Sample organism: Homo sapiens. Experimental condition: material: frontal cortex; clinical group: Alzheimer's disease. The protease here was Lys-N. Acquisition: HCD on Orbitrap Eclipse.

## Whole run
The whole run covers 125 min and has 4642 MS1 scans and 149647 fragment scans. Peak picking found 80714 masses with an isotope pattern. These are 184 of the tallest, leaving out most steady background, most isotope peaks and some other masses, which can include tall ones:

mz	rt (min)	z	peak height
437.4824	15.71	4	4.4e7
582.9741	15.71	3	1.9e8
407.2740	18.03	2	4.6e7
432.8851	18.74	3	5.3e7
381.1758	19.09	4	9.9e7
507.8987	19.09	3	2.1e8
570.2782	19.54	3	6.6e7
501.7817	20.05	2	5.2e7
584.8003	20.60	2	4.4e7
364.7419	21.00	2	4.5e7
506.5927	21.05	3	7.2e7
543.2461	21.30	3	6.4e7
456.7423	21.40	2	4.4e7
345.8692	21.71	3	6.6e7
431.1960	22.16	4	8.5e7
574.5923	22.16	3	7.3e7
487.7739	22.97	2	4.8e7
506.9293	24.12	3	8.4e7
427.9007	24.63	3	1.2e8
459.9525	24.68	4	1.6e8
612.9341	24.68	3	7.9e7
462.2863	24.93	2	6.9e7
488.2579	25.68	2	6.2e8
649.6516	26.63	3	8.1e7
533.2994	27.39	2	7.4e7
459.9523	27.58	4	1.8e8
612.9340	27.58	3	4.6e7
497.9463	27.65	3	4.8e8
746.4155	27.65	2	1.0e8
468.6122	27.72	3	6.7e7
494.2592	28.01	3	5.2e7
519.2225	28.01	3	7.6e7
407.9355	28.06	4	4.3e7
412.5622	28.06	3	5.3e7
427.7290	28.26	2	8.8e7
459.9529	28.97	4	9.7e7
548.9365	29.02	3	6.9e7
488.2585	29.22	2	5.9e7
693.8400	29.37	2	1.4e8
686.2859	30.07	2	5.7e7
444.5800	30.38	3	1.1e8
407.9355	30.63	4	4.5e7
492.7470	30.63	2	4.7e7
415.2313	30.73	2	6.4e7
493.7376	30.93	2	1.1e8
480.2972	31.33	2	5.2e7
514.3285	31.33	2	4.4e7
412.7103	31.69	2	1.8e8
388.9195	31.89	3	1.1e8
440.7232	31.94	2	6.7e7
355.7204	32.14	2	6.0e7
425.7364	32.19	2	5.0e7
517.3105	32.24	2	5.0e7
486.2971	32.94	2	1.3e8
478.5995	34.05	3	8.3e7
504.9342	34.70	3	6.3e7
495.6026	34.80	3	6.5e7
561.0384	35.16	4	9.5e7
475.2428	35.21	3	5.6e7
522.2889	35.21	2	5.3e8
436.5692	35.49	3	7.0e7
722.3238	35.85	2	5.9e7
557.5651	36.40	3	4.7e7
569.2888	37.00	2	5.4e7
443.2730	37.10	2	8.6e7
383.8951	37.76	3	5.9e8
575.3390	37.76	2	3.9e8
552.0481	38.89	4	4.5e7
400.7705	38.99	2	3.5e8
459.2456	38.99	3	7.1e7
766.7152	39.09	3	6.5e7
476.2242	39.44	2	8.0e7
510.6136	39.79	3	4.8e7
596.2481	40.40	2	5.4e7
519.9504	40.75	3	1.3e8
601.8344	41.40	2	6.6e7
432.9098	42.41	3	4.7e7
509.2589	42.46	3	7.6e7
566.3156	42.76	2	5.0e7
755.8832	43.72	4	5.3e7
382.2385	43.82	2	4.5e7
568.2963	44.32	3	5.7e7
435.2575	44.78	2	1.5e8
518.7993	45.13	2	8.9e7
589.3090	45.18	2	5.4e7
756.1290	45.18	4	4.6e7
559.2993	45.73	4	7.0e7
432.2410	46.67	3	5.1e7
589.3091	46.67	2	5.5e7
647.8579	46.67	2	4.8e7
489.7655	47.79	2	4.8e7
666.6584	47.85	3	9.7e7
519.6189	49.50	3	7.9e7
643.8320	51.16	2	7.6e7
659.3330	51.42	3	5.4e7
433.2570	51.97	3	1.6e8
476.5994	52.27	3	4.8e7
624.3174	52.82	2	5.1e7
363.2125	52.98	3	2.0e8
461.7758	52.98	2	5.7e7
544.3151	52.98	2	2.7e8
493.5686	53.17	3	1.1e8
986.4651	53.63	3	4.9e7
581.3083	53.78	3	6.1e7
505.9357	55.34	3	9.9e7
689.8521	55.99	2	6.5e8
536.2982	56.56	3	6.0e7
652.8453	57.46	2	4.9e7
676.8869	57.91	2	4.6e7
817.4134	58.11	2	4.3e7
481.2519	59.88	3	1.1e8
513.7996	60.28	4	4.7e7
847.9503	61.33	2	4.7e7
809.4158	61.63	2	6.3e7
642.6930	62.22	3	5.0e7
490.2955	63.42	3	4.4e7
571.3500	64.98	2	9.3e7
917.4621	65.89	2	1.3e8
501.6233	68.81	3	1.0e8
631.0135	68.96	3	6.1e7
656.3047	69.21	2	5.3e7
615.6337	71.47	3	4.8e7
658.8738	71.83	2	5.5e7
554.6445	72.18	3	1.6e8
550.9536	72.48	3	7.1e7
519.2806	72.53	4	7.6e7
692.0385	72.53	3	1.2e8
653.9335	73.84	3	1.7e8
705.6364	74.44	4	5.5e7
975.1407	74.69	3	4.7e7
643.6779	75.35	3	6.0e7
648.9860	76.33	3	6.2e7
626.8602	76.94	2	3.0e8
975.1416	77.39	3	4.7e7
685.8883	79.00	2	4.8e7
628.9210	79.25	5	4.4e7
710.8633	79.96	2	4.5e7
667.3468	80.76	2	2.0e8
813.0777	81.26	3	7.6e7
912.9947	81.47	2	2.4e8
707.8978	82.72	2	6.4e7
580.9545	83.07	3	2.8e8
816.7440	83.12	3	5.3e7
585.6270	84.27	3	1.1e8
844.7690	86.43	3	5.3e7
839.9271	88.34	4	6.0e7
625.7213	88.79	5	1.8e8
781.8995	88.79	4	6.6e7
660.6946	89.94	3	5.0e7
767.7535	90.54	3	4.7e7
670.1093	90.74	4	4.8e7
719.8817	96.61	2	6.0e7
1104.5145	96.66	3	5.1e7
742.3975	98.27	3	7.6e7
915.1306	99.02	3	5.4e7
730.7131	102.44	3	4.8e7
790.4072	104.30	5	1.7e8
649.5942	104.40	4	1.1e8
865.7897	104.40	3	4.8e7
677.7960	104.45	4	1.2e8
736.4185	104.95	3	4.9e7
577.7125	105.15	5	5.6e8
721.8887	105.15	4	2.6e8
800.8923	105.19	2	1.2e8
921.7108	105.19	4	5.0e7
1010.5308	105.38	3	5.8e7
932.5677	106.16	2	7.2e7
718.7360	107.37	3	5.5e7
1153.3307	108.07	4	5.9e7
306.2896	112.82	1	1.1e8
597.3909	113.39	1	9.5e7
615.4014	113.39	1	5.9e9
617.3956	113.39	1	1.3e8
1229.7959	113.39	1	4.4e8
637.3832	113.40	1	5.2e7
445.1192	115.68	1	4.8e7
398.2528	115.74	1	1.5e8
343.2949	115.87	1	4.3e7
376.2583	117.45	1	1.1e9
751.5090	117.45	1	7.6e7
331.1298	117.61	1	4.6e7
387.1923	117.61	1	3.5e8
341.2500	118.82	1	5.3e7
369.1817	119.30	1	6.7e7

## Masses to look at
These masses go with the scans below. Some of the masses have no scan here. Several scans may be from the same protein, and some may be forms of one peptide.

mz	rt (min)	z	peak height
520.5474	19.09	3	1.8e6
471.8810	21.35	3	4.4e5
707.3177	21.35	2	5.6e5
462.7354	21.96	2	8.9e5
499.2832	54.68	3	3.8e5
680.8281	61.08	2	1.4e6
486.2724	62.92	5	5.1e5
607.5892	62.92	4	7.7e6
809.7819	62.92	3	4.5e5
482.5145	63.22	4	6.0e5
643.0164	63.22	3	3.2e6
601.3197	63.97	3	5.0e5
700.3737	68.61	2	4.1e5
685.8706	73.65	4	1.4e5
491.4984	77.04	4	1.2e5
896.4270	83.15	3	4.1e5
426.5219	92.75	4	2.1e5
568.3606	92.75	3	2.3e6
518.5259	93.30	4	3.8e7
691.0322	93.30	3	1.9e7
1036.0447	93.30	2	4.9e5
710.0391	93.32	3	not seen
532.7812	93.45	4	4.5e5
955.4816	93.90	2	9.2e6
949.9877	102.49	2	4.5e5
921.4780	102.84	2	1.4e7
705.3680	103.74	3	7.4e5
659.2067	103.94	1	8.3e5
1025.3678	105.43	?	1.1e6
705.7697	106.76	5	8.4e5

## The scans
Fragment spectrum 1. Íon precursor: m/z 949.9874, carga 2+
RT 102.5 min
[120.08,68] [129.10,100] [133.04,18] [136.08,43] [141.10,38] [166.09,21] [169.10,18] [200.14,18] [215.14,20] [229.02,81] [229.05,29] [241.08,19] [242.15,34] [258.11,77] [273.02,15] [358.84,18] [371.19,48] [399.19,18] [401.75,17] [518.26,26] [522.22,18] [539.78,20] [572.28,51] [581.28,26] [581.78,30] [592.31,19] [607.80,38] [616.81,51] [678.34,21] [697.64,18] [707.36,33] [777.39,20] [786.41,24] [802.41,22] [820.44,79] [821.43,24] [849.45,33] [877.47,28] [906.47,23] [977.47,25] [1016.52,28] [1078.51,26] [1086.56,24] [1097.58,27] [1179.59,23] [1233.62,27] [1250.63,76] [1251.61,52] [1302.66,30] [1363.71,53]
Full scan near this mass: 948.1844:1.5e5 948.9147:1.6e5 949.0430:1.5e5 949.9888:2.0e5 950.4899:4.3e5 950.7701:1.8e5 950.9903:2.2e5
Call: KM(+57.02)AATFIGNSTAIQELF (confidence 35%); else (+57.02)-KMAATFIGNSTAIQELF (confidence 30%); else K(+57.02)MAATFIGNSTAIQELF (confidence 5%); else none of these (confidence 30%)
The fragments leave the site open.
Fragment ions, assuming the first:
[120.08,68](F immonium) [129.10,100](?) [133.04,18](?) [136.08,43](?) [141.10,38](?) [166.09,21](y1+) [169.10,18](?) [200.14,18](?) [215.14,20](?) [229.02,81](?) [229.05,29](?) [241.08,19](?) [242.15,34](?) [258.11,77](?) [273.02,15](?) [358.84,18](?) [371.19,48](int IQE) [399.19,18](?) [401.75,17](?) [518.26,26](y4-H2O+) [522.22,18](?) [539.78,20](?) [572.28,51](?) [581.28,26](b11-H2O++) [581.78,30](b11-NH3++) [592.31,19](?) [607.80,38](?) [616.81,51](b12-H2O++) [678.34,21](?) [697.64,18](?) [707.36,33](b6+) [777.39,20](?) [786.41,24](?) [802.41,22](b7-H2O+) [820.44,79](b7+) [821.43,24](y7+) [849.45,33](?) [877.47,28](b8+) [906.47,23](?) [977.47,25](?) [1016.52,28](?) [1078.51,26](b10+) [1086.56,24](?) [1097.58,27](?) [1179.59,23](b11+) [1233.62,27](?) [1250.63,76](b12+) [1251.61,52](?) [1302.66,30](?) [1363.71,53](b13+)

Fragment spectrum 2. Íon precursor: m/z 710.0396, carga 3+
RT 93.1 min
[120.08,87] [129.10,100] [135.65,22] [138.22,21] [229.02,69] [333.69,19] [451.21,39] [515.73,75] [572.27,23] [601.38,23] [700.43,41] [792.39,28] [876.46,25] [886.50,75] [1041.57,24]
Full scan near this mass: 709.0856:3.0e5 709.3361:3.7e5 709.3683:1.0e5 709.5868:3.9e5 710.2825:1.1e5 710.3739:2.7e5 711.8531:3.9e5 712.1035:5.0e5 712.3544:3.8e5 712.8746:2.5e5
Call: KGH(+57.02)YTEGAELVDAVLDVVR (confidence 25%); else KGHYTE(+57.02)GAELVDAVLDVVR (confidence 10%); else none of these (confidence 65%)
The fragments leave the site open.
Fragment ions, assuming the first:
[120.08,87](?) [129.10,100](?) [135.65,22](?) [138.22,21](?) [229.02,69](?) [333.69,19](?) [451.21,39](b8++) [515.73,75](b9++) [572.27,23](b10++) [601.38,23](y5+) [700.43,41](y6+) [792.39,28](?) [876.46,25](?) [886.50,75](y8+) [1041.57,24](?)

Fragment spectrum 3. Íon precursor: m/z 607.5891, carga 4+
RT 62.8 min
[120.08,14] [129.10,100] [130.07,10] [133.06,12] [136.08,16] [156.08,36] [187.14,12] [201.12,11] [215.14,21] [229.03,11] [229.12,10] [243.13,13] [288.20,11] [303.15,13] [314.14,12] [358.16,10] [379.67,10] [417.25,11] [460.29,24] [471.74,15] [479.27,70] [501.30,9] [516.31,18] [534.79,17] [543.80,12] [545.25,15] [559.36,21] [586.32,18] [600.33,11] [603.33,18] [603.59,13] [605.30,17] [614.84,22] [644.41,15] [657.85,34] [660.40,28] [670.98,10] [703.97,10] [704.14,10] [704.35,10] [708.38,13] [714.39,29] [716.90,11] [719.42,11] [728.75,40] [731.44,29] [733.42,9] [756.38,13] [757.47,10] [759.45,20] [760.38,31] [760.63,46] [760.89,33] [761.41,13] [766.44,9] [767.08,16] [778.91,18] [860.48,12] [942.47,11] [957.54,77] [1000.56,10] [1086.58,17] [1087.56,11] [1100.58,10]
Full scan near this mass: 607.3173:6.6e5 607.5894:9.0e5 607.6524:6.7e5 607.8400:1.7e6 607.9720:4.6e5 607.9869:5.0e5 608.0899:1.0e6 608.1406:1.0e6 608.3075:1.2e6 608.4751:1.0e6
Call: KTLTGKEIEIDIEPTDKVERI (confidence 99%)
Fragment ions:
[120.08,14](?) [129.10,100](?) [130.07,10](?) [133.06,12](?) [136.08,16](?) [156.08,36](?) [187.14,12](?) [201.12,11](?) [215.14,21](?) [229.03,11](?) [229.12,10](?) [243.13,13](?) [288.20,11](y2+) [303.15,13](?) [314.14,12](?) [358.16,10](int EID) [379.67,10](?) [417.25,11](y3+) [460.29,24](?) [471.74,15](?) [479.27,70](y8++) [501.30,9](b5+) [516.31,18](y4+) [534.79,17](y9-H2O++) [543.80,12](y9++) [545.25,15](?) [559.36,21](?) [586.32,18](?) [600.33,11](y10++) [603.33,18](p-NH3++++) [603.59,13](p-NH3++++ M+1) [605.30,17](?) [614.84,22](b11++) [644.41,15](y5+) [657.85,34](y11++) [660.40,28](?) [670.98,10](?) [703.97,10](?) [704.14,10](?) [704.35,10](?) [708.38,13](?) [714.39,29](y12++) [716.90,11](?) [719.42,11](?) [728.75,40](?) [731.44,29](?) [733.42,9](?) [756.38,13](?) [757.47,10](?) [759.45,20](y6+) [760.38,31](?) [760.63,46](?) [760.89,33](?) [761.41,13](?) [766.44,9](?) [767.08,16](y20+++) [778.91,18](y13++) [860.48,12](y7+) [942.47,11](?) [957.54,77](y8+) [1000.56,10](b9+) [1086.58,17](y9+) [1087.56,11](?) [1100.58,10](?)

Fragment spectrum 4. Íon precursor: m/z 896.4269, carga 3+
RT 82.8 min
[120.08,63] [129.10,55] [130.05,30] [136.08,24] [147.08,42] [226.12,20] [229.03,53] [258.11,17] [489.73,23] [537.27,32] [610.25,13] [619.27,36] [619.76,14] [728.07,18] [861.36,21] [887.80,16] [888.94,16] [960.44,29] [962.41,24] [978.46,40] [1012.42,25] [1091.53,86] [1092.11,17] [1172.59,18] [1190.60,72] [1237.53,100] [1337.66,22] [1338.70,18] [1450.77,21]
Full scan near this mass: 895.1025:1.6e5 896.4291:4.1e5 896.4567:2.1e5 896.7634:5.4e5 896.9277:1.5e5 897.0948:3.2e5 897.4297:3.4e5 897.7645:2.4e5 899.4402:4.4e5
Call: KAQGFTEDTIVFLPQTDKC(+57.02)MTEQ (confidence 90%)
Fragment ions:
[120.08,63](F immonium) [129.10,55](?) [130.05,30](y1-NH3+) [136.08,24](?) [147.08,42](y1+) [226.12,20](int PQ) [229.03,53](?) [258.11,17](y2-H2O+) [489.73,23](b9++) [537.27,32](b10-H2O++) [610.25,13](y10-H2O++) [619.27,36](y10++) [619.76,14](?) [728.07,18](?) [861.36,21](?) [887.80,16](?) [888.94,16](?) [960.44,29](b9-H2O+) [962.41,24](?) [978.46,40](b9+) [1012.42,25](y8+) [1091.53,86](b10+) [1092.11,17](?) [1172.59,18](b11-H2O+) [1190.60,72](b11+) [1237.53,100](y10+) [1337.66,22](b12+) [1338.70,18](?) [1450.77,21](b13+)

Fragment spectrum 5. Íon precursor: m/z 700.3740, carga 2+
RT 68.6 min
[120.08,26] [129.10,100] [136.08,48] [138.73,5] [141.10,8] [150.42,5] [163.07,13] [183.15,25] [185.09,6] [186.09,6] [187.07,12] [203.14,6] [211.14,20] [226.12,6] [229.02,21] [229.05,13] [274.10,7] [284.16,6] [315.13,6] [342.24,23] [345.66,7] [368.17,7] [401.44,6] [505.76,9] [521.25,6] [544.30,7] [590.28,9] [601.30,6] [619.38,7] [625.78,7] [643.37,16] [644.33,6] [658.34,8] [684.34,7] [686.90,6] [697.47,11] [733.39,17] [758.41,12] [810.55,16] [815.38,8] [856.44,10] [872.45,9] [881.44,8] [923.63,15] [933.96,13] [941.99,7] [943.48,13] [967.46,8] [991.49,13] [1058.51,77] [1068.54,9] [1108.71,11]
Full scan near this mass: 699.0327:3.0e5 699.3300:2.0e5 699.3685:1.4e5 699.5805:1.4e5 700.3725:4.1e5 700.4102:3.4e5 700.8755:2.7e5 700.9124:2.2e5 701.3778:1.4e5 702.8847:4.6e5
Call: KSGSLAVDNADPIL (confidence 90%)
Fragment ions:
[120.08,26](?) [129.10,100](?) [136.08,48](?) [138.73,5](?) [141.10,8](?) [150.42,5](?) [163.07,13](?) [183.15,25](?) [185.09,6](?) [186.09,6](?) [187.07,12](?) [203.14,6](?) [211.14,20](?) [226.12,6](?) [229.02,21](?) [229.05,13](?) [274.10,7](?) [284.16,6](?) [315.13,6](?) [342.24,23](y3+) [345.66,7](?) [368.17,7](?) [401.44,6](?) [505.76,9](?) [521.25,6](b11-NH3++) [544.30,7](b6+) [590.28,9](?) [601.30,6](?) [619.38,7](?) [625.78,7](?) [643.37,16](b7+) [644.33,6](?) [658.34,8](?) [684.34,7](?) [686.90,6](?) [697.47,11](?) [733.39,17](?) [758.41,12](b8+) [810.55,16](?) [815.38,8](?) [856.44,10](y8+) [872.45,9](b9+) [881.44,8](?) [923.63,15](?) [933.96,13](?) [941.99,7](?) [943.48,13](b10+) [967.46,8](?) [991.49,13](?) [1058.51,77](b11+) [1068.54,9](?) [1108.71,11](?)

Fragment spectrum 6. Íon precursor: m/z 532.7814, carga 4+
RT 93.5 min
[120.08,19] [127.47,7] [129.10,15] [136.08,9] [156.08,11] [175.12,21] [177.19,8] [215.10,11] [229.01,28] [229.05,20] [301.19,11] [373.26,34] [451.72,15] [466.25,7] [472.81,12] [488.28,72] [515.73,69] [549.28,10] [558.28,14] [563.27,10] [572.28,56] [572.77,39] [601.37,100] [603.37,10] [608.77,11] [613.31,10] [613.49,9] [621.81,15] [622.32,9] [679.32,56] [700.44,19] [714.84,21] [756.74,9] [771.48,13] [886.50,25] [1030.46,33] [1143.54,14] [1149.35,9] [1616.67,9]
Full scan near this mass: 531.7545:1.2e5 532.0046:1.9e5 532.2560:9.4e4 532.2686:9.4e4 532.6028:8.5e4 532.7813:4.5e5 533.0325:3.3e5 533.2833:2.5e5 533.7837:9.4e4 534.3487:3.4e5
Call: KGH(+57.02)YTEGAELVDAVLDVVR (confidence 40%); else KGHYTEGAE(+57.02)LVDAVLDVVR (confidence 15%); else KGHYTE(+57.02)GAELVDAVLDVVR (confidence 15%); else none of these (confidence 30%)
The fragments leave the site open.
Fragment ions, assuming the first:
[120.08,19](?) [127.47,7](?) [129.10,15](?) [136.08,9](Y immonium) [156.08,11](?) [175.12,21](y1+) [177.19,8](?) [215.10,11](int VD) [229.01,28](?) [229.05,20](?) [301.19,11](y5++) [373.26,34](y3+) [451.72,15](?) [466.25,7](?) [472.81,12](?) [488.28,72](y4+) [515.73,69](b9++) [549.28,10](?) [558.28,14](?) [563.27,10](b10-H2O++) [572.28,56](b10++) [572.77,39](?) [601.37,100](y5+) [603.37,10](?) [608.77,11](?) [613.31,10](?) [613.49,9](?) [621.81,15](b11++) [622.32,9](?) [679.32,56](b12++) [700.44,19](y6+) [714.84,21](b13++) [756.74,9](?) [771.48,13](?) [886.50,25](y8+) [1030.46,33](b9+) [1143.54,14](b10+) [1149.35,9](?) [1616.67,9](?)

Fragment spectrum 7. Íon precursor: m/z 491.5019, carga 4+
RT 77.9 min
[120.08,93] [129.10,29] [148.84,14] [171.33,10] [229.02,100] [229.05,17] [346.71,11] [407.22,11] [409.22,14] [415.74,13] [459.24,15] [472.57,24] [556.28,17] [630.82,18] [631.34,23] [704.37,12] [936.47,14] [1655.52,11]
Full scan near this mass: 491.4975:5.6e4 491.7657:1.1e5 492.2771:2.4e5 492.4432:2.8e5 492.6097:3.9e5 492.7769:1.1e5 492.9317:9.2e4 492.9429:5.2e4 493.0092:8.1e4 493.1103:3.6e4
Call: KC(+57.02)LGPFDEWESRLRVA (confidence 90%)
Fragment ions:
[120.08,93](F immonium) [129.10,29](?) [148.84,14](?) [171.33,10](?) [229.02,100](?) [229.05,17](?) [346.71,11](?) [407.22,11](?) [409.22,14](?) [415.74,13](y7++) [459.24,15](b4+) [472.57,24](?) [556.28,17](b5+) [630.82,18](y10++) [631.34,23](?) [704.37,12](?) [936.47,14](?) [1655.52,11](?)

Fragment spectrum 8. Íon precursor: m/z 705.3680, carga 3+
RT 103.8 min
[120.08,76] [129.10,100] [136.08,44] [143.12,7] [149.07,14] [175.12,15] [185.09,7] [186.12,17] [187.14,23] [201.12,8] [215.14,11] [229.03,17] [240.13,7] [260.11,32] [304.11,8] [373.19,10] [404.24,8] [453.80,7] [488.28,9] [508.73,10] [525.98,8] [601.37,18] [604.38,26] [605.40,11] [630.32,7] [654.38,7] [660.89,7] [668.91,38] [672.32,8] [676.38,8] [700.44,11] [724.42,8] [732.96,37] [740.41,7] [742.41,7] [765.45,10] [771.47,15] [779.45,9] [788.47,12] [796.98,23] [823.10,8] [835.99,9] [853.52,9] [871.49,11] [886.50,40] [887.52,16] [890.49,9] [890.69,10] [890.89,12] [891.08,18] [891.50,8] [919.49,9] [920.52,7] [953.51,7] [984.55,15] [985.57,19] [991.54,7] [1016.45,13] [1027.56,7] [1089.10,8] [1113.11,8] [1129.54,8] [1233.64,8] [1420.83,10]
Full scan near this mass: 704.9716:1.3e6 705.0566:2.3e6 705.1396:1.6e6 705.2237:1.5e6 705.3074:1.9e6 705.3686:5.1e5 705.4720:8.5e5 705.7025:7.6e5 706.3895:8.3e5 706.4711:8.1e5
Call: none found

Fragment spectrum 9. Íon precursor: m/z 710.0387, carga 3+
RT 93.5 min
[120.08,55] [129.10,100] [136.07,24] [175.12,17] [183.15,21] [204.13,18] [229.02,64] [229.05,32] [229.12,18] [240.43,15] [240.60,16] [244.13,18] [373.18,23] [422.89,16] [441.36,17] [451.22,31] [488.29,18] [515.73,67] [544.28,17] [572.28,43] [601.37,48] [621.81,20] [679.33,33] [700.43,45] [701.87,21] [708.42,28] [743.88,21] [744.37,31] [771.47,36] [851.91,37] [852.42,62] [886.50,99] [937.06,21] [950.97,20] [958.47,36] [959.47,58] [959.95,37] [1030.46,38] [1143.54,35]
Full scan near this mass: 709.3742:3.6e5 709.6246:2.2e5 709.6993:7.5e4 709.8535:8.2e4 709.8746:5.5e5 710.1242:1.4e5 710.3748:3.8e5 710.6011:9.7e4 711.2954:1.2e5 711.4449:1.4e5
Call: KGH(+57.02)YTEGAELVDAVLDVVR (confidence 45%); else KGHYTE(+57.02)GAELVDAVLDVVR (confidence 15%); else none of these (confidence 40%)
The fragments leave the site open.
Fragment ions, assuming the first:
[120.08,55](?) [129.10,100](?) [136.07,24](Y immonium) [175.12,17](y1+) [183.15,21](?) [204.13,18](?) [229.02,64](?) [229.05,32](?) [229.12,18](int LD) [240.43,15](?) [240.60,16](?) [244.13,18](?) [373.18,23](?) [422.89,16](?) [441.36,17](?) [451.22,31](b8++) [488.29,18](y4+) [515.73,67](b9++) [544.28,17](?) [572.28,43](b10++) [601.37,48](y5+) [621.81,20](b11++) [679.33,33](b12++) [700.43,45](y6+) [701.87,21](?) [708.42,28](?) [743.88,21](?) [744.37,31](?) [771.47,36](y7+) [851.91,37](?) [852.42,62](?) [886.50,99](y8+) [937.06,21](?) [950.97,20](?) [958.47,36](?) [959.47,58](?) [959.95,37](?) [1030.46,38](b9+) [1143.54,35](b10+)

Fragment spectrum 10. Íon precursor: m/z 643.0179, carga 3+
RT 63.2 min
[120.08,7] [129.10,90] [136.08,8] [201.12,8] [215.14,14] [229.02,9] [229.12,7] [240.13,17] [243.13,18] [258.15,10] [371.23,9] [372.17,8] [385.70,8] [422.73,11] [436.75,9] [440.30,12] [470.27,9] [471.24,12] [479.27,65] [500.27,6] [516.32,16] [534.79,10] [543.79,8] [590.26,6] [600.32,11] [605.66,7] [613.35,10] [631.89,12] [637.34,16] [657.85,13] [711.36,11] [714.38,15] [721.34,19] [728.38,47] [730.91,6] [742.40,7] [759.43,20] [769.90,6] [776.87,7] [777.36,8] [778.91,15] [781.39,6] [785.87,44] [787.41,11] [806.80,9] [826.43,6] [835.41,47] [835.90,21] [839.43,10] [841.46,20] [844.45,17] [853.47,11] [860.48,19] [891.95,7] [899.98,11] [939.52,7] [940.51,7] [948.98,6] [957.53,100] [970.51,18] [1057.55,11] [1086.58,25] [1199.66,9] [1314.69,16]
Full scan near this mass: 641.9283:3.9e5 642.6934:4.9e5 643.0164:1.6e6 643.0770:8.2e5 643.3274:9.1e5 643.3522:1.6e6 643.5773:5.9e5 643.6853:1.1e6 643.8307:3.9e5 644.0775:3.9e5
Relative to scan 3, this peptide measures about 500.30 Da lighter. Shared peaks include scan 3's y7+, y8+, y8++, y9+, y9++, y11++, y12++ and y13++. Moved by the same mass, divided by the ion's charge: scan 3's b9+ to 500.27 (b4+ here), y20+++ to 600.32 (y15+++ here).
Call: KEIEIDIEPTDKVERI (confidence 99%)
Fragment ions:
[120.08,7](?) [129.10,90](?) [136.08,8](?) [201.12,8](int ID-CO) [215.14,14](int EI-CO) [229.02,9](?) [229.12,7](int ID) [240.13,17](b2-H2O+) [243.13,18](int EI) [258.15,10](b2+) [371.23,9](b3+) [372.17,8](int EIE) [385.70,8](?) [422.73,11](?) [436.75,9](?) [440.30,12](?) [470.27,9](y8-H2O++) [471.24,12](int IEID) [479.27,65](y8++) [500.27,6](b4+) [516.32,16](y4+) [534.79,10](y9-H2O++) [543.79,8](y9++) [590.26,6](?) [600.32,11](y15+++) [605.66,7](?) [613.35,10](b5+) [631.89,12](?) [637.34,16](p-NH3+++) [657.85,13](y11++) [711.36,11](b6-NH3+) [714.38,15](y12++) [721.34,19](?) [728.38,47](b6+) [730.91,6](?) [742.40,7](y6-NH3+) [759.43,20](y6+) [769.90,6](y13-H2O++) [776.87,7](?) [777.36,8](?) [778.91,15](y13++) [781.39,6](?) [785.87,44](?) [787.41,11](?) [806.80,9](?) [826.43,6](y14-H2O++) [835.41,47](?) [835.90,21](?) [839.43,10](?) [841.46,20](b7+) [844.45,17](?) [853.47,11](?) [860.48,19](y7+) [891.95,7](?) [899.98,11](y15++) [939.52,7](y8-H2O+) [940.51,7](y8-NH3+) [948.98,6](?) [957.53,100](y8+) [970.51,18](b8+) [1057.55,11](?) [1086.58,25](y9+) [1199.66,9](y10+) [1314.69,16](y11+)

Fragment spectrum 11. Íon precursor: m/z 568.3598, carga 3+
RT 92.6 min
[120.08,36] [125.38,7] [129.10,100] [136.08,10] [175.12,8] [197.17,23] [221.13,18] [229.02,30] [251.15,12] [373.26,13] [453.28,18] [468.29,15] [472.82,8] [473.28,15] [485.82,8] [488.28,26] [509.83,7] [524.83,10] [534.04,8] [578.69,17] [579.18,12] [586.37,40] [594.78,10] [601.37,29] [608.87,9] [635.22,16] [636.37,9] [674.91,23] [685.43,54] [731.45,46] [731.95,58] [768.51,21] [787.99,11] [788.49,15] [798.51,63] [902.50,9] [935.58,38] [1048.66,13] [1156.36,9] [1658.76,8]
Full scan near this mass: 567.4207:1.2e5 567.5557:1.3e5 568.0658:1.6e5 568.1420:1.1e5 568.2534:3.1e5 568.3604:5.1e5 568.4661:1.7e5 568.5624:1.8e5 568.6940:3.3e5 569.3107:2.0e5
Call: KILGGSVLHLVLALRGG (confidence 99%)
Fragment ions:
[120.08,36](?) [125.38,7](?) [129.10,100](?) [136.08,10](?) [175.12,8](?) [197.17,23](?) [221.13,18](?) [229.02,30](?) [251.15,12](int LH) [373.26,13](?) [453.28,18](b9++) [468.29,15](y9++) [472.82,8](?) [473.28,15](y5+) [485.82,8](?) [488.28,26](?) [509.83,7](?) [524.83,10](y10++) [534.04,8](?) [578.69,17](?) [579.18,12](?) [586.37,40](y6+) [594.78,10](?) [601.37,29](?) [608.87,9](?) [635.22,16](?) [636.37,9](?) [674.91,23](y14++) [685.43,54](y7+) [731.45,46](y15++) [731.95,58](y15++ M+1) [768.51,21](b8+) [787.99,11](y16++) [788.49,15](y16++ M+1) [798.51,63](y8+) [902.50,9](?) [935.58,38](y9+) [1048.66,13](y10+) [1156.36,9](?) [1658.76,8](?)

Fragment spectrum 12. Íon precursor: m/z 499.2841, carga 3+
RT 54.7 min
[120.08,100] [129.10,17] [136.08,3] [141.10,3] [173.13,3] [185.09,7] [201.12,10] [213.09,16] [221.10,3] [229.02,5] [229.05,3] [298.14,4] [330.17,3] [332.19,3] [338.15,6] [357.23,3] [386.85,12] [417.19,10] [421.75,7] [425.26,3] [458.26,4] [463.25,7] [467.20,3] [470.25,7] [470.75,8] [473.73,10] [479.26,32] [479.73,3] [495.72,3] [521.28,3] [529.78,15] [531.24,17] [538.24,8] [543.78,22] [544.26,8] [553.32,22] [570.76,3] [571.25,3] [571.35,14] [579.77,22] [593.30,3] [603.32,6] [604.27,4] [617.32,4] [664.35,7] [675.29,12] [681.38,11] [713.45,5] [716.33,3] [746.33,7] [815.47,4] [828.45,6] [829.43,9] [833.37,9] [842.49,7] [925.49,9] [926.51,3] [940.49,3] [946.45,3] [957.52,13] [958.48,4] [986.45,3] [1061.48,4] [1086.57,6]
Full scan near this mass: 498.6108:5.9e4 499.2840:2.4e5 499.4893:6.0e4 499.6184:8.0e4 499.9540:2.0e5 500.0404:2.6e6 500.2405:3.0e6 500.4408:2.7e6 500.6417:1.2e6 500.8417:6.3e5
Call: KSLELPFQGAHRL (confidence 99%)
Fragment ions:
[120.08,100](F immonium) [129.10,17](?) [136.08,3](?) [141.10,3](?) [173.13,3](?) [185.09,7](?) [201.12,10](?) [213.09,16](?) [221.10,3](?) [229.02,5](?) [229.05,3](?) [298.14,4](?) [330.17,3](int SLE) [332.19,3](?) [338.15,6](?) [357.23,3](?) [386.85,12](?) [417.19,10](?) [421.75,7](?) [425.26,3](y3+) [458.26,4](b4+) [463.25,7](y8++) [467.20,3](?) [470.25,7](?) [470.75,8](?) [473.73,10](?) [479.26,32](?) [479.73,3](?) [495.72,3](?) [521.28,3](?) [529.78,15](?) [531.24,17](?) [538.24,8](?) [543.78,22](?) [544.26,8](?) [553.32,22](y5+) [570.76,3](?) [571.25,3](?) [571.35,14](b5+) [579.77,22](?) [593.30,3](?) [603.32,6](?) [604.27,4](?) [617.32,4](?) [664.35,7](y6-NH3+) [675.29,12](?) [681.38,11](y6+) [713.45,5](?) [716.33,3](?) [746.33,7](?) [815.47,4](b7+) [828.45,6](y7+) [829.43,9](?) [833.37,9](?) [842.49,7](?) [925.49,9](y8+) [926.51,3](b8-NH3+) [940.49,3](?) [946.45,3](?) [957.52,13](?) [958.48,4](?) [986.45,3](?) [1061.48,4](?) [1086.57,6](?)

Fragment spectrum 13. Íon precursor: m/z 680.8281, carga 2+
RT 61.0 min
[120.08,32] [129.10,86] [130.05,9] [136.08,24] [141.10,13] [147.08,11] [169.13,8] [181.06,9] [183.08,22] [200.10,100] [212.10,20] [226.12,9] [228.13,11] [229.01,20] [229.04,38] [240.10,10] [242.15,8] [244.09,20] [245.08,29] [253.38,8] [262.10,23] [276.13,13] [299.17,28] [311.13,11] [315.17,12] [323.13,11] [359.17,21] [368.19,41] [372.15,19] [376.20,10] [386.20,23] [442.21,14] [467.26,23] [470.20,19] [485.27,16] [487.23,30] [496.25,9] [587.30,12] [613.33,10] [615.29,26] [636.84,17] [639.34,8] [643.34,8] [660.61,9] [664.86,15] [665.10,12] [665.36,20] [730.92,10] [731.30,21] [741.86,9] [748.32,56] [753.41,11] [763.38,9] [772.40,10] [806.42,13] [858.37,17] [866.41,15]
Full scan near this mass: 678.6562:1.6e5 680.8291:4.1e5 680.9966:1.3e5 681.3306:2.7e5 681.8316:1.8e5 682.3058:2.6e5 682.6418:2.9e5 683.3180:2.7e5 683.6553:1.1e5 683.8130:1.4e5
Call: AQVSVQPNFQQD (confidence 99%)
Fragment ions:
[120.08,32](F immonium) [129.10,86](?) [130.05,9](?) [136.08,24](?) [141.10,13](?) [147.08,11](?) [169.13,8](?) [181.06,9](?) [183.08,22](b2-NH3+) [200.10,100](b2+) [212.10,20](int PN) [226.12,9](int QP) [228.13,11](int QV) [229.01,20](?) [229.04,38](?) [240.10,10](?) [242.15,8](?) [244.09,20](y2-H2O+) [245.08,29](y2-NH3+) [253.38,8](?) [262.10,23](y2+) [276.13,13](int FQ) [299.17,28](b3+) [311.13,11](?) [315.17,12](int QVS) [323.13,11](?) [359.17,21](int PNF) [368.19,41](b4-H2O+) [372.15,19](y3-H2O+) [376.20,10](?) [386.20,23](b4+) [442.21,14](?) [467.26,23](b5-H2O+) [470.20,19](?) [485.27,16](b5+) [487.23,30](int QPNF) [496.25,9](?) [587.30,12](?) [613.33,10](b6+) [615.29,26](int PNFQQ) [636.84,17](?) [639.34,8](?) [643.34,8](?) [660.61,9](?) [664.86,15](?) [665.10,12](?) [665.36,20](?) [730.92,10](?) [731.30,21](y6-NH3+) [741.86,9](?) [748.32,56](y6+) [753.41,11](?) [763.38,9](?) [772.40,10](?) [806.42,13](b8-H2O+) [858.37,17](y7-H2O+) [866.41,15](?)

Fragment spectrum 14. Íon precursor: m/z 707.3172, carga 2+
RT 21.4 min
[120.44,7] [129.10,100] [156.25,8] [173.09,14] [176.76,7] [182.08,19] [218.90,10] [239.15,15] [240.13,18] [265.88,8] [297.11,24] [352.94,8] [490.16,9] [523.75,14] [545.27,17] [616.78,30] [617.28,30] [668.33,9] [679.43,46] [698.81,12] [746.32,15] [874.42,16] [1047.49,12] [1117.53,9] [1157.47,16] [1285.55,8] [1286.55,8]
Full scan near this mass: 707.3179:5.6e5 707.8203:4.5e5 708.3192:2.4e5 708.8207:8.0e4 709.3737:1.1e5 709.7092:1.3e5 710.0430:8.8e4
Call: KQMNDEKTAADY (confidence 99%)
Fragment ions:
[120.44,7](?) [129.10,100](?) [156.25,8](?) [173.09,14](int TA) [176.76,7](?) [182.08,19](y1+) [218.90,10](?) [239.15,15](b2-H2O+) [240.13,18](b2-NH3+) [265.88,8](?) [297.11,24](y2+) [352.94,8](?) [490.16,9](?) [523.75,14](b9++) [545.27,17](?) [616.78,30](b11++) [617.28,30](b11++ M+1) [668.33,9](y6+) [679.43,46](?) [698.81,12](p-NH3++) [746.32,15](b6+) [874.42,16](b7+) [1047.49,12](?) [1117.53,9](b10+) [1157.47,16](y10+) [1285.55,8](y11+) [1286.55,8](y11+ M+1)

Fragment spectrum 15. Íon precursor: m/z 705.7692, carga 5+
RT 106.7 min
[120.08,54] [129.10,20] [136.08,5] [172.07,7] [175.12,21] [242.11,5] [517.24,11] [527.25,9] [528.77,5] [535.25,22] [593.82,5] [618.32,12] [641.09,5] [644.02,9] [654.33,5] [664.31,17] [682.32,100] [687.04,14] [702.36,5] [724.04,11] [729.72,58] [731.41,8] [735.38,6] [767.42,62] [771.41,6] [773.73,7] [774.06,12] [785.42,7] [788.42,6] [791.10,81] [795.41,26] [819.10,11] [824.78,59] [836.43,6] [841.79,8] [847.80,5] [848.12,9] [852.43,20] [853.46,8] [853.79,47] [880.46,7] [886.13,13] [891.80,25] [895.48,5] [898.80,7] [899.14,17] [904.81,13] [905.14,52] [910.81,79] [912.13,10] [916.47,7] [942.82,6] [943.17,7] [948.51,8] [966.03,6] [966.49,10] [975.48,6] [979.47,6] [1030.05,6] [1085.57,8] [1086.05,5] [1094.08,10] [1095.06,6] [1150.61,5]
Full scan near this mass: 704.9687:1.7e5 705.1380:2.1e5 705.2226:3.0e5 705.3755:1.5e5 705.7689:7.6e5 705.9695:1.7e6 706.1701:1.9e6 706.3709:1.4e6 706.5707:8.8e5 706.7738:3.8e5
Call: KM(+31.99)AATFIGNSTAIQELFKRISEQFTAMFRR (confidence 35%); else none of these (confidence 65%)
Fragment ions:
[120.08,54](F immonium) [129.10,20](?) [136.08,5](?) [172.07,7](int GN) [175.12,21](y1+) [242.11,5](?) [517.24,11](b5-H2O+) [527.25,9](b10++) [528.77,5](y8++) [535.25,22](b5+) [593.82,5](?) [618.32,12](?) [641.09,5](?) [644.02,9](y15+++) [654.33,5](?) [664.31,17](b6-H2O+) [682.32,100](b6+) [687.04,14](y16+++) [702.36,5](p-NH3^5) [724.04,11](?) [729.72,58](y17+++) [731.41,8](?) [735.38,6](?) [767.42,62](y18+++) [771.41,6](y12++) [773.73,7](?) [774.06,12](?) [785.42,7](?) [788.42,6](?) [791.10,81](y19+++) [795.41,26](b7+) [819.10,11](?) [824.78,59](y20+++) [836.43,6](?) [841.79,8](?) [847.80,5](?) [848.12,9](?) [852.43,20](b8+) [853.46,8](?) [853.79,47](y21+++) [880.46,7](?) [886.13,13](?) [891.80,25](y22+++) [895.48,5](?) [898.80,7](?) [899.14,17](?) [904.81,13](?) [905.14,52](?) [910.81,79](y23+++) [912.13,10](?) [916.47,7](?) [942.82,6](?) [943.17,7](?) [948.51,8](y24+++) [966.03,6](?) [966.49,10](b9+) [975.48,6](?) [979.47,6](?) [1030.05,6](y16++) [1085.57,8](y17-NH3++) [1086.05,5](?) [1094.08,10](y17++) [1095.06,6](?) [1150.61,5](y18++)

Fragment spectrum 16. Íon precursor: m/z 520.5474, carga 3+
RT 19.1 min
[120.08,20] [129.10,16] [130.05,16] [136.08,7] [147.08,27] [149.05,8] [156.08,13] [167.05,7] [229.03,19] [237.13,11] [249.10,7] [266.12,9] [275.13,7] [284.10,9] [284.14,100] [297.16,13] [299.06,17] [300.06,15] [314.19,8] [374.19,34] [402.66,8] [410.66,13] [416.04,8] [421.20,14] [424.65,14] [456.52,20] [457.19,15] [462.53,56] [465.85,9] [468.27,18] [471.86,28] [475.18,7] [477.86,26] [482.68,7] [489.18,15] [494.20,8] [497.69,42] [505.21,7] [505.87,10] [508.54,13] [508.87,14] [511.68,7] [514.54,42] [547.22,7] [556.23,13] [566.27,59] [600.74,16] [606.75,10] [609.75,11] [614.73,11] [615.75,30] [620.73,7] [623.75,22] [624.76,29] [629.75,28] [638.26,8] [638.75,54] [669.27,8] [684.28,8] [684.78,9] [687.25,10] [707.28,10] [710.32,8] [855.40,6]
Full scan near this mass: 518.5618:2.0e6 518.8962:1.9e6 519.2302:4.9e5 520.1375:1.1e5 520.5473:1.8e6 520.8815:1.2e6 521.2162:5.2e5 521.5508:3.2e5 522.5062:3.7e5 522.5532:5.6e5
Call: not identified

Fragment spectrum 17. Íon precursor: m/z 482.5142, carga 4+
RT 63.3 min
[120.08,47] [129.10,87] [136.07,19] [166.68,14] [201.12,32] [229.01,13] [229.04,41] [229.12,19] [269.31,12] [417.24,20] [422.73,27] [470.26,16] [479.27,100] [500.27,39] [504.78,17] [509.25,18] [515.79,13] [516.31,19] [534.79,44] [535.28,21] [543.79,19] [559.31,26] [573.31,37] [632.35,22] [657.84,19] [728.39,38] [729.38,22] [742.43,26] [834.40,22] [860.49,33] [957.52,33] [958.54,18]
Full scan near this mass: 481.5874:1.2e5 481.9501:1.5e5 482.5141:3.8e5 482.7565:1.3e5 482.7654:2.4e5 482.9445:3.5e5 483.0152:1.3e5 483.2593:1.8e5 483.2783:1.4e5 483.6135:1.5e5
Same neutral mass as scan 10, in a different charge state and at about the same time. Recurring here: scan 10's b4+, b6+, y4+, y7+, y8+, y8++, y9++ and y11++.
Call: KEIEIDIEPTDKVERI (confidence 99%)
Fragment ions:
[120.08,47](?) [129.10,87](?) [136.07,19](?) [166.68,14](?) [201.12,32](int ID-CO) [229.01,13](?) [229.04,41](?) [229.12,19](int ID) [269.31,12](?) [417.24,20](y3+) [422.73,27](?) [470.26,16](y8-H2O++) [479.27,100](y8++) [500.27,39](b4+) [504.78,17](?) [509.25,18](?) [515.79,13](?) [516.31,19](y4+) [534.79,44](y9-H2O++) [535.28,21](y9-NH3++) [543.79,19](y9++) [559.31,26](?) [573.31,37](?) [632.35,22](?) [657.84,19](y11++) [728.39,38](b6+) [729.38,22](?) [742.43,26](?) [834.40,22](?) [860.49,33](y7+) [957.52,33](y8+) [958.54,18](?)

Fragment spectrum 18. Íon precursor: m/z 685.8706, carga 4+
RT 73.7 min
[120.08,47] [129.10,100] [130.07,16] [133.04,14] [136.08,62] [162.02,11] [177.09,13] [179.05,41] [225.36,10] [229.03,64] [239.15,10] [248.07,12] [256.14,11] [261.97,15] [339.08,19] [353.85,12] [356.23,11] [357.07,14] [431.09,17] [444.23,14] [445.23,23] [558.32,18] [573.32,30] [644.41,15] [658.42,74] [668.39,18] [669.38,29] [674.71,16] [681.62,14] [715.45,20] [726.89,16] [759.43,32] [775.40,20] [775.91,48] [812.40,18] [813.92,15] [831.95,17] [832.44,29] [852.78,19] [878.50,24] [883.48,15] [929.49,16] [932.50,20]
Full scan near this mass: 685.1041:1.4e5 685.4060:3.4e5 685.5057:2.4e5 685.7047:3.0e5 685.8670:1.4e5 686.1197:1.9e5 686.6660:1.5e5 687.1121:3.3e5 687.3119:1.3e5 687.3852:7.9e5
Call: KRPTKDSYTLTEELAEYAEIRVK (confidence 90%)
Fragment ions:
[120.08,47](?) [129.10,100](y1-H2O+) [130.07,16](?) [133.04,14](?) [136.08,62](Y immonium) [162.02,11](?) [177.09,13](?) [179.05,41](?) [225.36,10](?) [229.03,64](?) [239.15,10](y6+++) [248.07,12](?) [256.14,11](?) [261.97,15](?) [339.08,19](?) [353.85,12](?) [356.23,11](?) [357.07,14](?) [431.09,17](?) [444.23,14](?) [445.23,23](int TLTE) [558.32,18](?) [573.32,30](?) [644.41,15](y5+) [658.42,74](?) [668.39,18](?) [669.38,29](?) [674.71,16](?) [681.62,14](p-NH3++++) [715.45,20](y6+) [726.89,16](?) [759.43,32](?) [775.40,20](b13++) [775.91,48](y13++) [812.40,18](?) [813.92,15](?) [831.95,17](b14++) [832.44,29](y14++) [852.78,19](?) [878.50,24](y7+) [883.48,15](?) [929.49,16](?) [932.50,20](?)

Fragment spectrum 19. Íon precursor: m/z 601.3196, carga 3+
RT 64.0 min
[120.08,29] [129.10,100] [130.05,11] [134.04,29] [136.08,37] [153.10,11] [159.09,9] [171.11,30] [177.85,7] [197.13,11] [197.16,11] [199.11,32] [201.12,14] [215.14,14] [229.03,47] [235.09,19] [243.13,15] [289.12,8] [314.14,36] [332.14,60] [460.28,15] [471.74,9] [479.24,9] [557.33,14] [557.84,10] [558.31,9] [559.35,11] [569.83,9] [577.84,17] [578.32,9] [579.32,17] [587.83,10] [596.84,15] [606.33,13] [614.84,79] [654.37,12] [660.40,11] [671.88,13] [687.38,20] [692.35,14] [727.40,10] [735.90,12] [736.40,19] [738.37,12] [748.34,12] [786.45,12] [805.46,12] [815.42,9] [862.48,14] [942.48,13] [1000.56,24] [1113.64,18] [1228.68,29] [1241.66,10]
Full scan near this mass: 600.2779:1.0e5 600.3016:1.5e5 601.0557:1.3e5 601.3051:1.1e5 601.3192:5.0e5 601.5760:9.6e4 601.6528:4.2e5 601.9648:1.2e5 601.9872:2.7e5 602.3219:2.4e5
Against scan 3, this peptide measures about 625.39 Da lighter. Recurring here: scan 3's b9+ and b11++. Shifted by that mass: that scan's y7+ to 235.09 (y2+ here), y8+ to 332.14 (y3+ here).
Call: KTLTGKEIEIDIEPTD (confidence 90%)
Fragment ions:
[120.08,29](?) [129.10,100](?) [130.05,11](?) [134.04,29](y1+) [136.08,37](?) [153.10,11](?) [159.09,9](?) [171.11,30](?) [177.85,7](?) [197.13,11](?) [197.16,11](?) [199.11,32](?) [201.12,14](?) [215.14,14](?) [229.03,47](?) [235.09,19](y2+) [243.13,15](?) [289.12,8](?) [314.14,36](y3-H2O+) [332.14,60](y3+) [460.28,15](?) [471.74,9](?) [479.24,9](?) [557.33,14](b10++) [557.84,10](?) [558.31,9](?) [559.35,11](?) [569.83,9](?) [577.84,17](?) [578.32,9](?) [579.32,17](?) [587.83,10](?) [596.84,15](?) [606.33,13](b11-NH3++) [614.84,79](b11++) [654.37,12](?) [660.40,11](?) [671.88,13](?) [687.38,20](?) [692.35,14](?) [727.40,10](b13-NH3++) [735.90,12](b13++) [736.40,19](b13++ M+1) [738.37,12](?) [748.34,12](?) [786.45,12](?) [805.46,12](?) [815.42,9](?) [862.48,14](?) [942.48,13](?) [1000.56,24](b9+) [1113.64,18](b10+) [1228.68,29](b11+) [1241.66,10](?)

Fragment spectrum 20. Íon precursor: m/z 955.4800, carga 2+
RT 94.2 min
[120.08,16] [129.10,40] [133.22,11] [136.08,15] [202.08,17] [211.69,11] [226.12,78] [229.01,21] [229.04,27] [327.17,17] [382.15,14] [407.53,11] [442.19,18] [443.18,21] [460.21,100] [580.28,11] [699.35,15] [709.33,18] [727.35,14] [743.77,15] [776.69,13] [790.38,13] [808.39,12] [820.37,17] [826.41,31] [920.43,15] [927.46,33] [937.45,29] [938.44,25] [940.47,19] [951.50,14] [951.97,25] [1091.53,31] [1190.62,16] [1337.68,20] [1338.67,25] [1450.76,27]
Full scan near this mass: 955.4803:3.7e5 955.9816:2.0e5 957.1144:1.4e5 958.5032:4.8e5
Relative to scan 4, this peptide measures about 777.31 Da lighter. The peaks in common include scan 4's b10+, b11+, b12+ and b13+. Shifted by that mass: that scan's y10+ to 460.21 (y4+ here).
Call: KAQGFTEDTIVFLPQTD (confidence 90%)
Fragment ions:
[120.08,16](F immonium) [129.10,40](?) [133.22,11](?) [136.08,15](?) [202.08,17](?) [211.69,11](?) [226.12,78](?) [229.01,21](?) [229.04,27](?) [327.17,17](int PQT) [382.15,14](?) [407.53,11](?) [442.19,18](y4-H2O+) [443.18,21](y4-NH3+) [460.21,100](y4+) [580.28,11](?) [699.35,15](?) [709.33,18](?) [727.35,14](?) [743.77,15](?) [776.69,13](?) [790.38,13](?) [808.39,12](?) [820.37,17](?) [826.41,31](?) [920.43,15](?) [927.46,33](?) [937.45,29](?) [938.44,25](?) [940.47,19](?) [951.50,14](?) [951.97,25](?) [1091.53,31](b10+) [1190.62,16](b11+) [1337.68,20](b12+) [1338.67,25](b12+ M+1) [1450.76,27](b13+)

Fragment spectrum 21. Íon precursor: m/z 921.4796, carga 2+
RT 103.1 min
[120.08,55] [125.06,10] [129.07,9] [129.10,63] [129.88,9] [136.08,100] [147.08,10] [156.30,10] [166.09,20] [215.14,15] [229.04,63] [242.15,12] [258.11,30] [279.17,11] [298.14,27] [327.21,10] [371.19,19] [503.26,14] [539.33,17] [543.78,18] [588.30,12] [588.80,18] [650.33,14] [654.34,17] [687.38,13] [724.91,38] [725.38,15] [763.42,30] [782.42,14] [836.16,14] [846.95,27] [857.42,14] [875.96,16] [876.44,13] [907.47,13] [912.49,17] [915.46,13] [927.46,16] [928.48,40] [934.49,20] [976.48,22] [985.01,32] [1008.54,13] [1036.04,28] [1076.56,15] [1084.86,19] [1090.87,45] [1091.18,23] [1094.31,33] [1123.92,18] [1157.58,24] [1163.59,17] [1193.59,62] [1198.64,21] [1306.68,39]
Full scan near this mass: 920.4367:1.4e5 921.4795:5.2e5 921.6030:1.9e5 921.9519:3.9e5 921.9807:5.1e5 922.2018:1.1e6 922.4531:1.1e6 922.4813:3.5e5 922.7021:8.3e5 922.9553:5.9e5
Call: KMAATFIGNSTAIQELF (confidence 99%)
Fragment ions:
[120.08,55](F immonium) [125.06,10](?) [129.07,9](?) [129.10,63](?) [129.88,9](?) [136.08,100](?) [147.08,10](?) [156.30,10](?) [166.09,20](y1+) [215.14,15](?) [229.04,63](?) [242.15,12](?) [258.11,30](?) [279.17,11](y2+) [298.14,27](?) [327.21,10](?) [371.19,19](int IQE) [503.26,14](b5+) [539.33,17](?) [543.78,18](?) [588.30,12](b12-H2O++) [588.80,18](b12-NH3++) [650.33,14](b6+) [654.34,17](?) [687.38,13](?) [724.91,38](?) [725.38,15](?) [763.42,30](b7+) [782.42,14](?) [836.16,14](?) [846.95,27](?) [857.42,14](?) [875.96,16](?) [876.44,13](?) [907.47,13](?) [912.49,17](p-H2O++) [915.46,13](?) [927.46,16](?) [928.48,40](?) [934.49,20](b9+) [976.48,22](?) [985.01,32](?) [1008.54,13](?) [1036.04,28](?) [1076.56,15](?) [1084.86,19](?) [1090.87,45](?) [1091.18,23](?) [1094.31,33](?) [1123.92,18](?) [1157.58,24](?) [1163.59,17](?) [1193.59,62](b12+) [1198.64,21](?) [1306.68,39](b13+)

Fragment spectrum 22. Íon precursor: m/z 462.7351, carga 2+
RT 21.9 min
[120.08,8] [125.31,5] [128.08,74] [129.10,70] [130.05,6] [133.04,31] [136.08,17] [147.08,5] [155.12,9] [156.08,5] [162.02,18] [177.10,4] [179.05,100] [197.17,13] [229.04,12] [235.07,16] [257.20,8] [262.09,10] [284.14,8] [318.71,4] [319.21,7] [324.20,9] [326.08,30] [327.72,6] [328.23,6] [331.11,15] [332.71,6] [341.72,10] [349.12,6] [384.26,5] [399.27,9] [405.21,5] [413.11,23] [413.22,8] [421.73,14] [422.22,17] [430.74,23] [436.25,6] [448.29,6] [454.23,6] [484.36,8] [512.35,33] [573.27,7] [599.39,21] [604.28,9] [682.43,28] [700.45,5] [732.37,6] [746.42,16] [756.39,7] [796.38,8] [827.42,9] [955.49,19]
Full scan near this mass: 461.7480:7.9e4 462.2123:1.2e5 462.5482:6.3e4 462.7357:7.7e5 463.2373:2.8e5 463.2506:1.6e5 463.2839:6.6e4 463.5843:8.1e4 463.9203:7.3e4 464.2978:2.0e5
Call: KKAALSM(+15.99)C(+57.02) (confidence 99%)
Fragment ions:
[120.08,8](?) [125.31,5](?) [128.08,74](?) [129.10,70](?) [130.05,6](?) [133.04,31](C(cam) immonium) [136.08,17](?) [147.08,5](?) [155.12,9](?) [156.08,5](?) [162.02,18](?) [177.10,4](?) [179.05,100](y1+) [197.17,13](?) [229.04,12](?) [235.07,16](?) [257.20,8](b2+) [262.09,10](y2-CH4SO+) [284.14,8](?) [318.71,4](?) [319.21,7](?) [324.20,9](?) [326.08,30](y2+) [327.72,6](?) [328.23,6](b3+) [331.11,15](?) [332.71,6](?) [341.72,10](?) [349.12,6](y3-CH4SO+) [384.26,5](?) [399.27,9](b4+) [405.21,5](?) [413.11,23](y3+) [413.22,8](?) [421.73,14](?) [422.22,17](?) [430.74,23](p-CH4SO++) [436.25,6](?) [448.29,6](?) [454.23,6](p-NH3++) [484.36,8](a5+) [512.35,33](b5+) [573.27,7](?) [599.39,21](b6+) [604.28,9](y6-CH4SO+) [682.43,28](b7-CH4SO+) [700.45,5](?) [732.37,6](y7-CH4SO+) [746.42,16](b7+) [756.39,7](?) [796.38,8](y7+) [827.42,9](?) [955.49,19](?)

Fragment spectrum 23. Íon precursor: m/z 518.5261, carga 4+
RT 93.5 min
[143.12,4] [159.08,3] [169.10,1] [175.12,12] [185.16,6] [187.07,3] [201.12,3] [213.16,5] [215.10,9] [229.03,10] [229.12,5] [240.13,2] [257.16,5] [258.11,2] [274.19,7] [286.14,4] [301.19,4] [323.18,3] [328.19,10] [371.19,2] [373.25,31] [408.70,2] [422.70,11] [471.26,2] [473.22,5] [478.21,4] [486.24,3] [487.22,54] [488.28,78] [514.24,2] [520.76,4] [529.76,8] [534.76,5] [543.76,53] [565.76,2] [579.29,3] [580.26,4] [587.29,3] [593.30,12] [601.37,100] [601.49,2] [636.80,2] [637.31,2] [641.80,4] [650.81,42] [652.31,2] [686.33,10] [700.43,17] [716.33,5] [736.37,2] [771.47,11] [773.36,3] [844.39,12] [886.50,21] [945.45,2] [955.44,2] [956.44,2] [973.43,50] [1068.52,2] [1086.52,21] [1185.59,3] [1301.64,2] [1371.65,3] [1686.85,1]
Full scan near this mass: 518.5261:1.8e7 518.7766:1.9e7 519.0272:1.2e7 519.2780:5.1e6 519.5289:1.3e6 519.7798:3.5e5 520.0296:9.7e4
Call: KGHYTEGAELVDAVLDVVR (confidence 99%)
Fragment ions:
[143.12,4](?) [159.08,3](int EG-CO) [169.10,1](b2-NH3+) [175.12,12](y1+) [185.16,6](int LV-CO) [187.07,3](int EG) [201.12,3](int LD-CO) [213.16,5](int LV) [215.10,9](int VD) [229.03,10](?) [229.12,5](int LD) [240.13,2](?) [257.16,5](y2-NH3+) [258.11,2](int EGA) [274.19,7](y2+) [286.14,4](int VDA) [301.19,4](y5++) [323.18,3](b3+) [328.19,10](int LVD) [371.19,2](int GAEL) [373.25,31](y3+) [408.70,2](?) [422.70,11](b8++) [471.26,2](y4-NH3+) [473.22,5](?) [478.21,4](b9-H2O++) [486.24,3](b4+) [487.22,54](b9++) [488.28,78](y4+) [514.24,2](?) [520.76,4](?) [529.76,8](?) [534.76,5](b10-H2O++) [543.76,53](b10++) [565.76,2](?) [579.29,3](?) [580.26,4](?) [587.29,3](b5+) [593.30,12](b11++) [601.37,100](y5+) [601.49,2](?) [636.80,2](?) [637.31,2](?) [641.80,4](b12-H2O++) [650.81,42](b12++) [652.31,2](?) [686.33,10](b13++) [700.43,17](y6+) [716.33,5](b6+) [736.37,2](?) [771.47,11](y7+) [773.36,3](b7+) [844.39,12](b8+) [886.50,21](y8+) [945.45,2](?) [955.44,2](?) [956.44,2](?) [973.43,50](b9+) [1068.52,2](?) [1086.52,21](b10+) [1185.59,3](b11+) [1301.64,2](?) [1371.65,3](b13+) [1686.85,1](?)

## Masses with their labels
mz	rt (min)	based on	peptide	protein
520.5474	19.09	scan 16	unknown	-
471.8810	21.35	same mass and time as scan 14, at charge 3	KQMNDEKTAADY	NEDD8
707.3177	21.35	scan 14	KQMNDEKTAADY	NEDD8
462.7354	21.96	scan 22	KKAALSM(+15.99)C(+57.02)	PTGDS
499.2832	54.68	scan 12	KSLELPFQGAHRL	MAG
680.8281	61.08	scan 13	AQVSVQPNFQQD	PTGDS
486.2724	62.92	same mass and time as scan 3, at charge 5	KTLTGKEIEIDIEPTDKVERI	NEDD8
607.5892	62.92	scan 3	KTLTGKEIEIDIEPTDKVERI	NEDD8
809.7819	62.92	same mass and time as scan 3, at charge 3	KTLTGKEIEIDIEPTDKVERI	NEDD8
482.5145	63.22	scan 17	KEIEIDIEPTDKVERI	NEDD8
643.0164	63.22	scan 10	KEIEIDIEPTDKVERI	NEDD8
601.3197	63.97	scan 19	KTLTGKEIEIDIEPTD	NEDD8
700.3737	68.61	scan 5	KSGSLAVDNADPIL	AGL
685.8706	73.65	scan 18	KRPTKDSYTLTEELAEYAEIRVK	MAG
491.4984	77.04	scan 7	KC(+57.02)LGPFDEWESRLRVA	AGL
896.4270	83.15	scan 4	KAQGFTEDTIVFLPQTDKC(+57.02)MTEQ	PTGDS
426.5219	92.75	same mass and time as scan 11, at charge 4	KILGGSVLHLVLALRGG	NEDD8
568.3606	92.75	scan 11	KILGGSVLHLVLALRGG	NEDD8
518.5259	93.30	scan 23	KGHYTEGAELVDAVLDVVR	TUBB4A (or a close relative)
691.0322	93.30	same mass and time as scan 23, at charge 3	KGHYTEGAELVDAVLDVVR	TUBB4A (or a close relative)
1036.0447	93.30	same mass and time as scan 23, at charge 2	KGHYTEGAELVDAVLDVVR	TUBB4A (or a close relative)
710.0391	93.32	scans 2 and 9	KGH(+57.02)YTEGAELVDAVLDVVR (only a guess)	TUBB4A (or a close relative), if the peptide is right
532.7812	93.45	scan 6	KGH(+57.02)YTEGAELVDAVLDVVR (only a guess)	TUBB4A (or a close relative), if the peptide is right
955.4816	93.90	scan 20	KAQGFTEDTIVFLPQTD	PTGDS
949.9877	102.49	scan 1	KM(+57.02)AATFIGNSTAIQELF (only a guess)	TUBB4A, if the peptide is right
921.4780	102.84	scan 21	KMAATFIGNSTAIQELF	TUBB4A
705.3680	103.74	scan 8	unknown	-
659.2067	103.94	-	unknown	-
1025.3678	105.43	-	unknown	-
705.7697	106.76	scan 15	KM(+31.99)AATFIGNSTAIQELFKRISEQFTAMFRR (only a guess)	TUBB4A, if the peptide is right

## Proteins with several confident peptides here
- Scans 3, 10, 11, 14, 17 and 19: 5 peptides of Ubiquitin-like protein NEDD8 (NEDD8, Q15843). These scans cover residues 6-26 and 48-76 of its 81 residues.
- Scans 4, 13, 20 and 22: 4 peptides of Prostaglandin-H2 D-isomerase (PTGDS, P41222). These scans cover residues 26-37, 58-65 and 168-190 of its 190 residues.
- Scans 5 and 7: 2 peptides of Glycogen debranching enzyme (AGL, P35573). These scans cover residues 135-150 and 875-888 of its 1532 residues.
- Scans 12 and 18: 2 peptides of Myelin-associated glycoprotein (MAG, P20916). These scans cover residues 497-509 and 604-626 of its 626 residues.
- Scans 21 and 23: 2 peptides of Tubulin beta-4A chain (TUBB4A, P04350). These scans cover residues 103-121 and 362-378 of its 444 residues. 1 of the peptides could also come from a close relative. Scans 1, 2, 6, 9 and 15 may belong here too.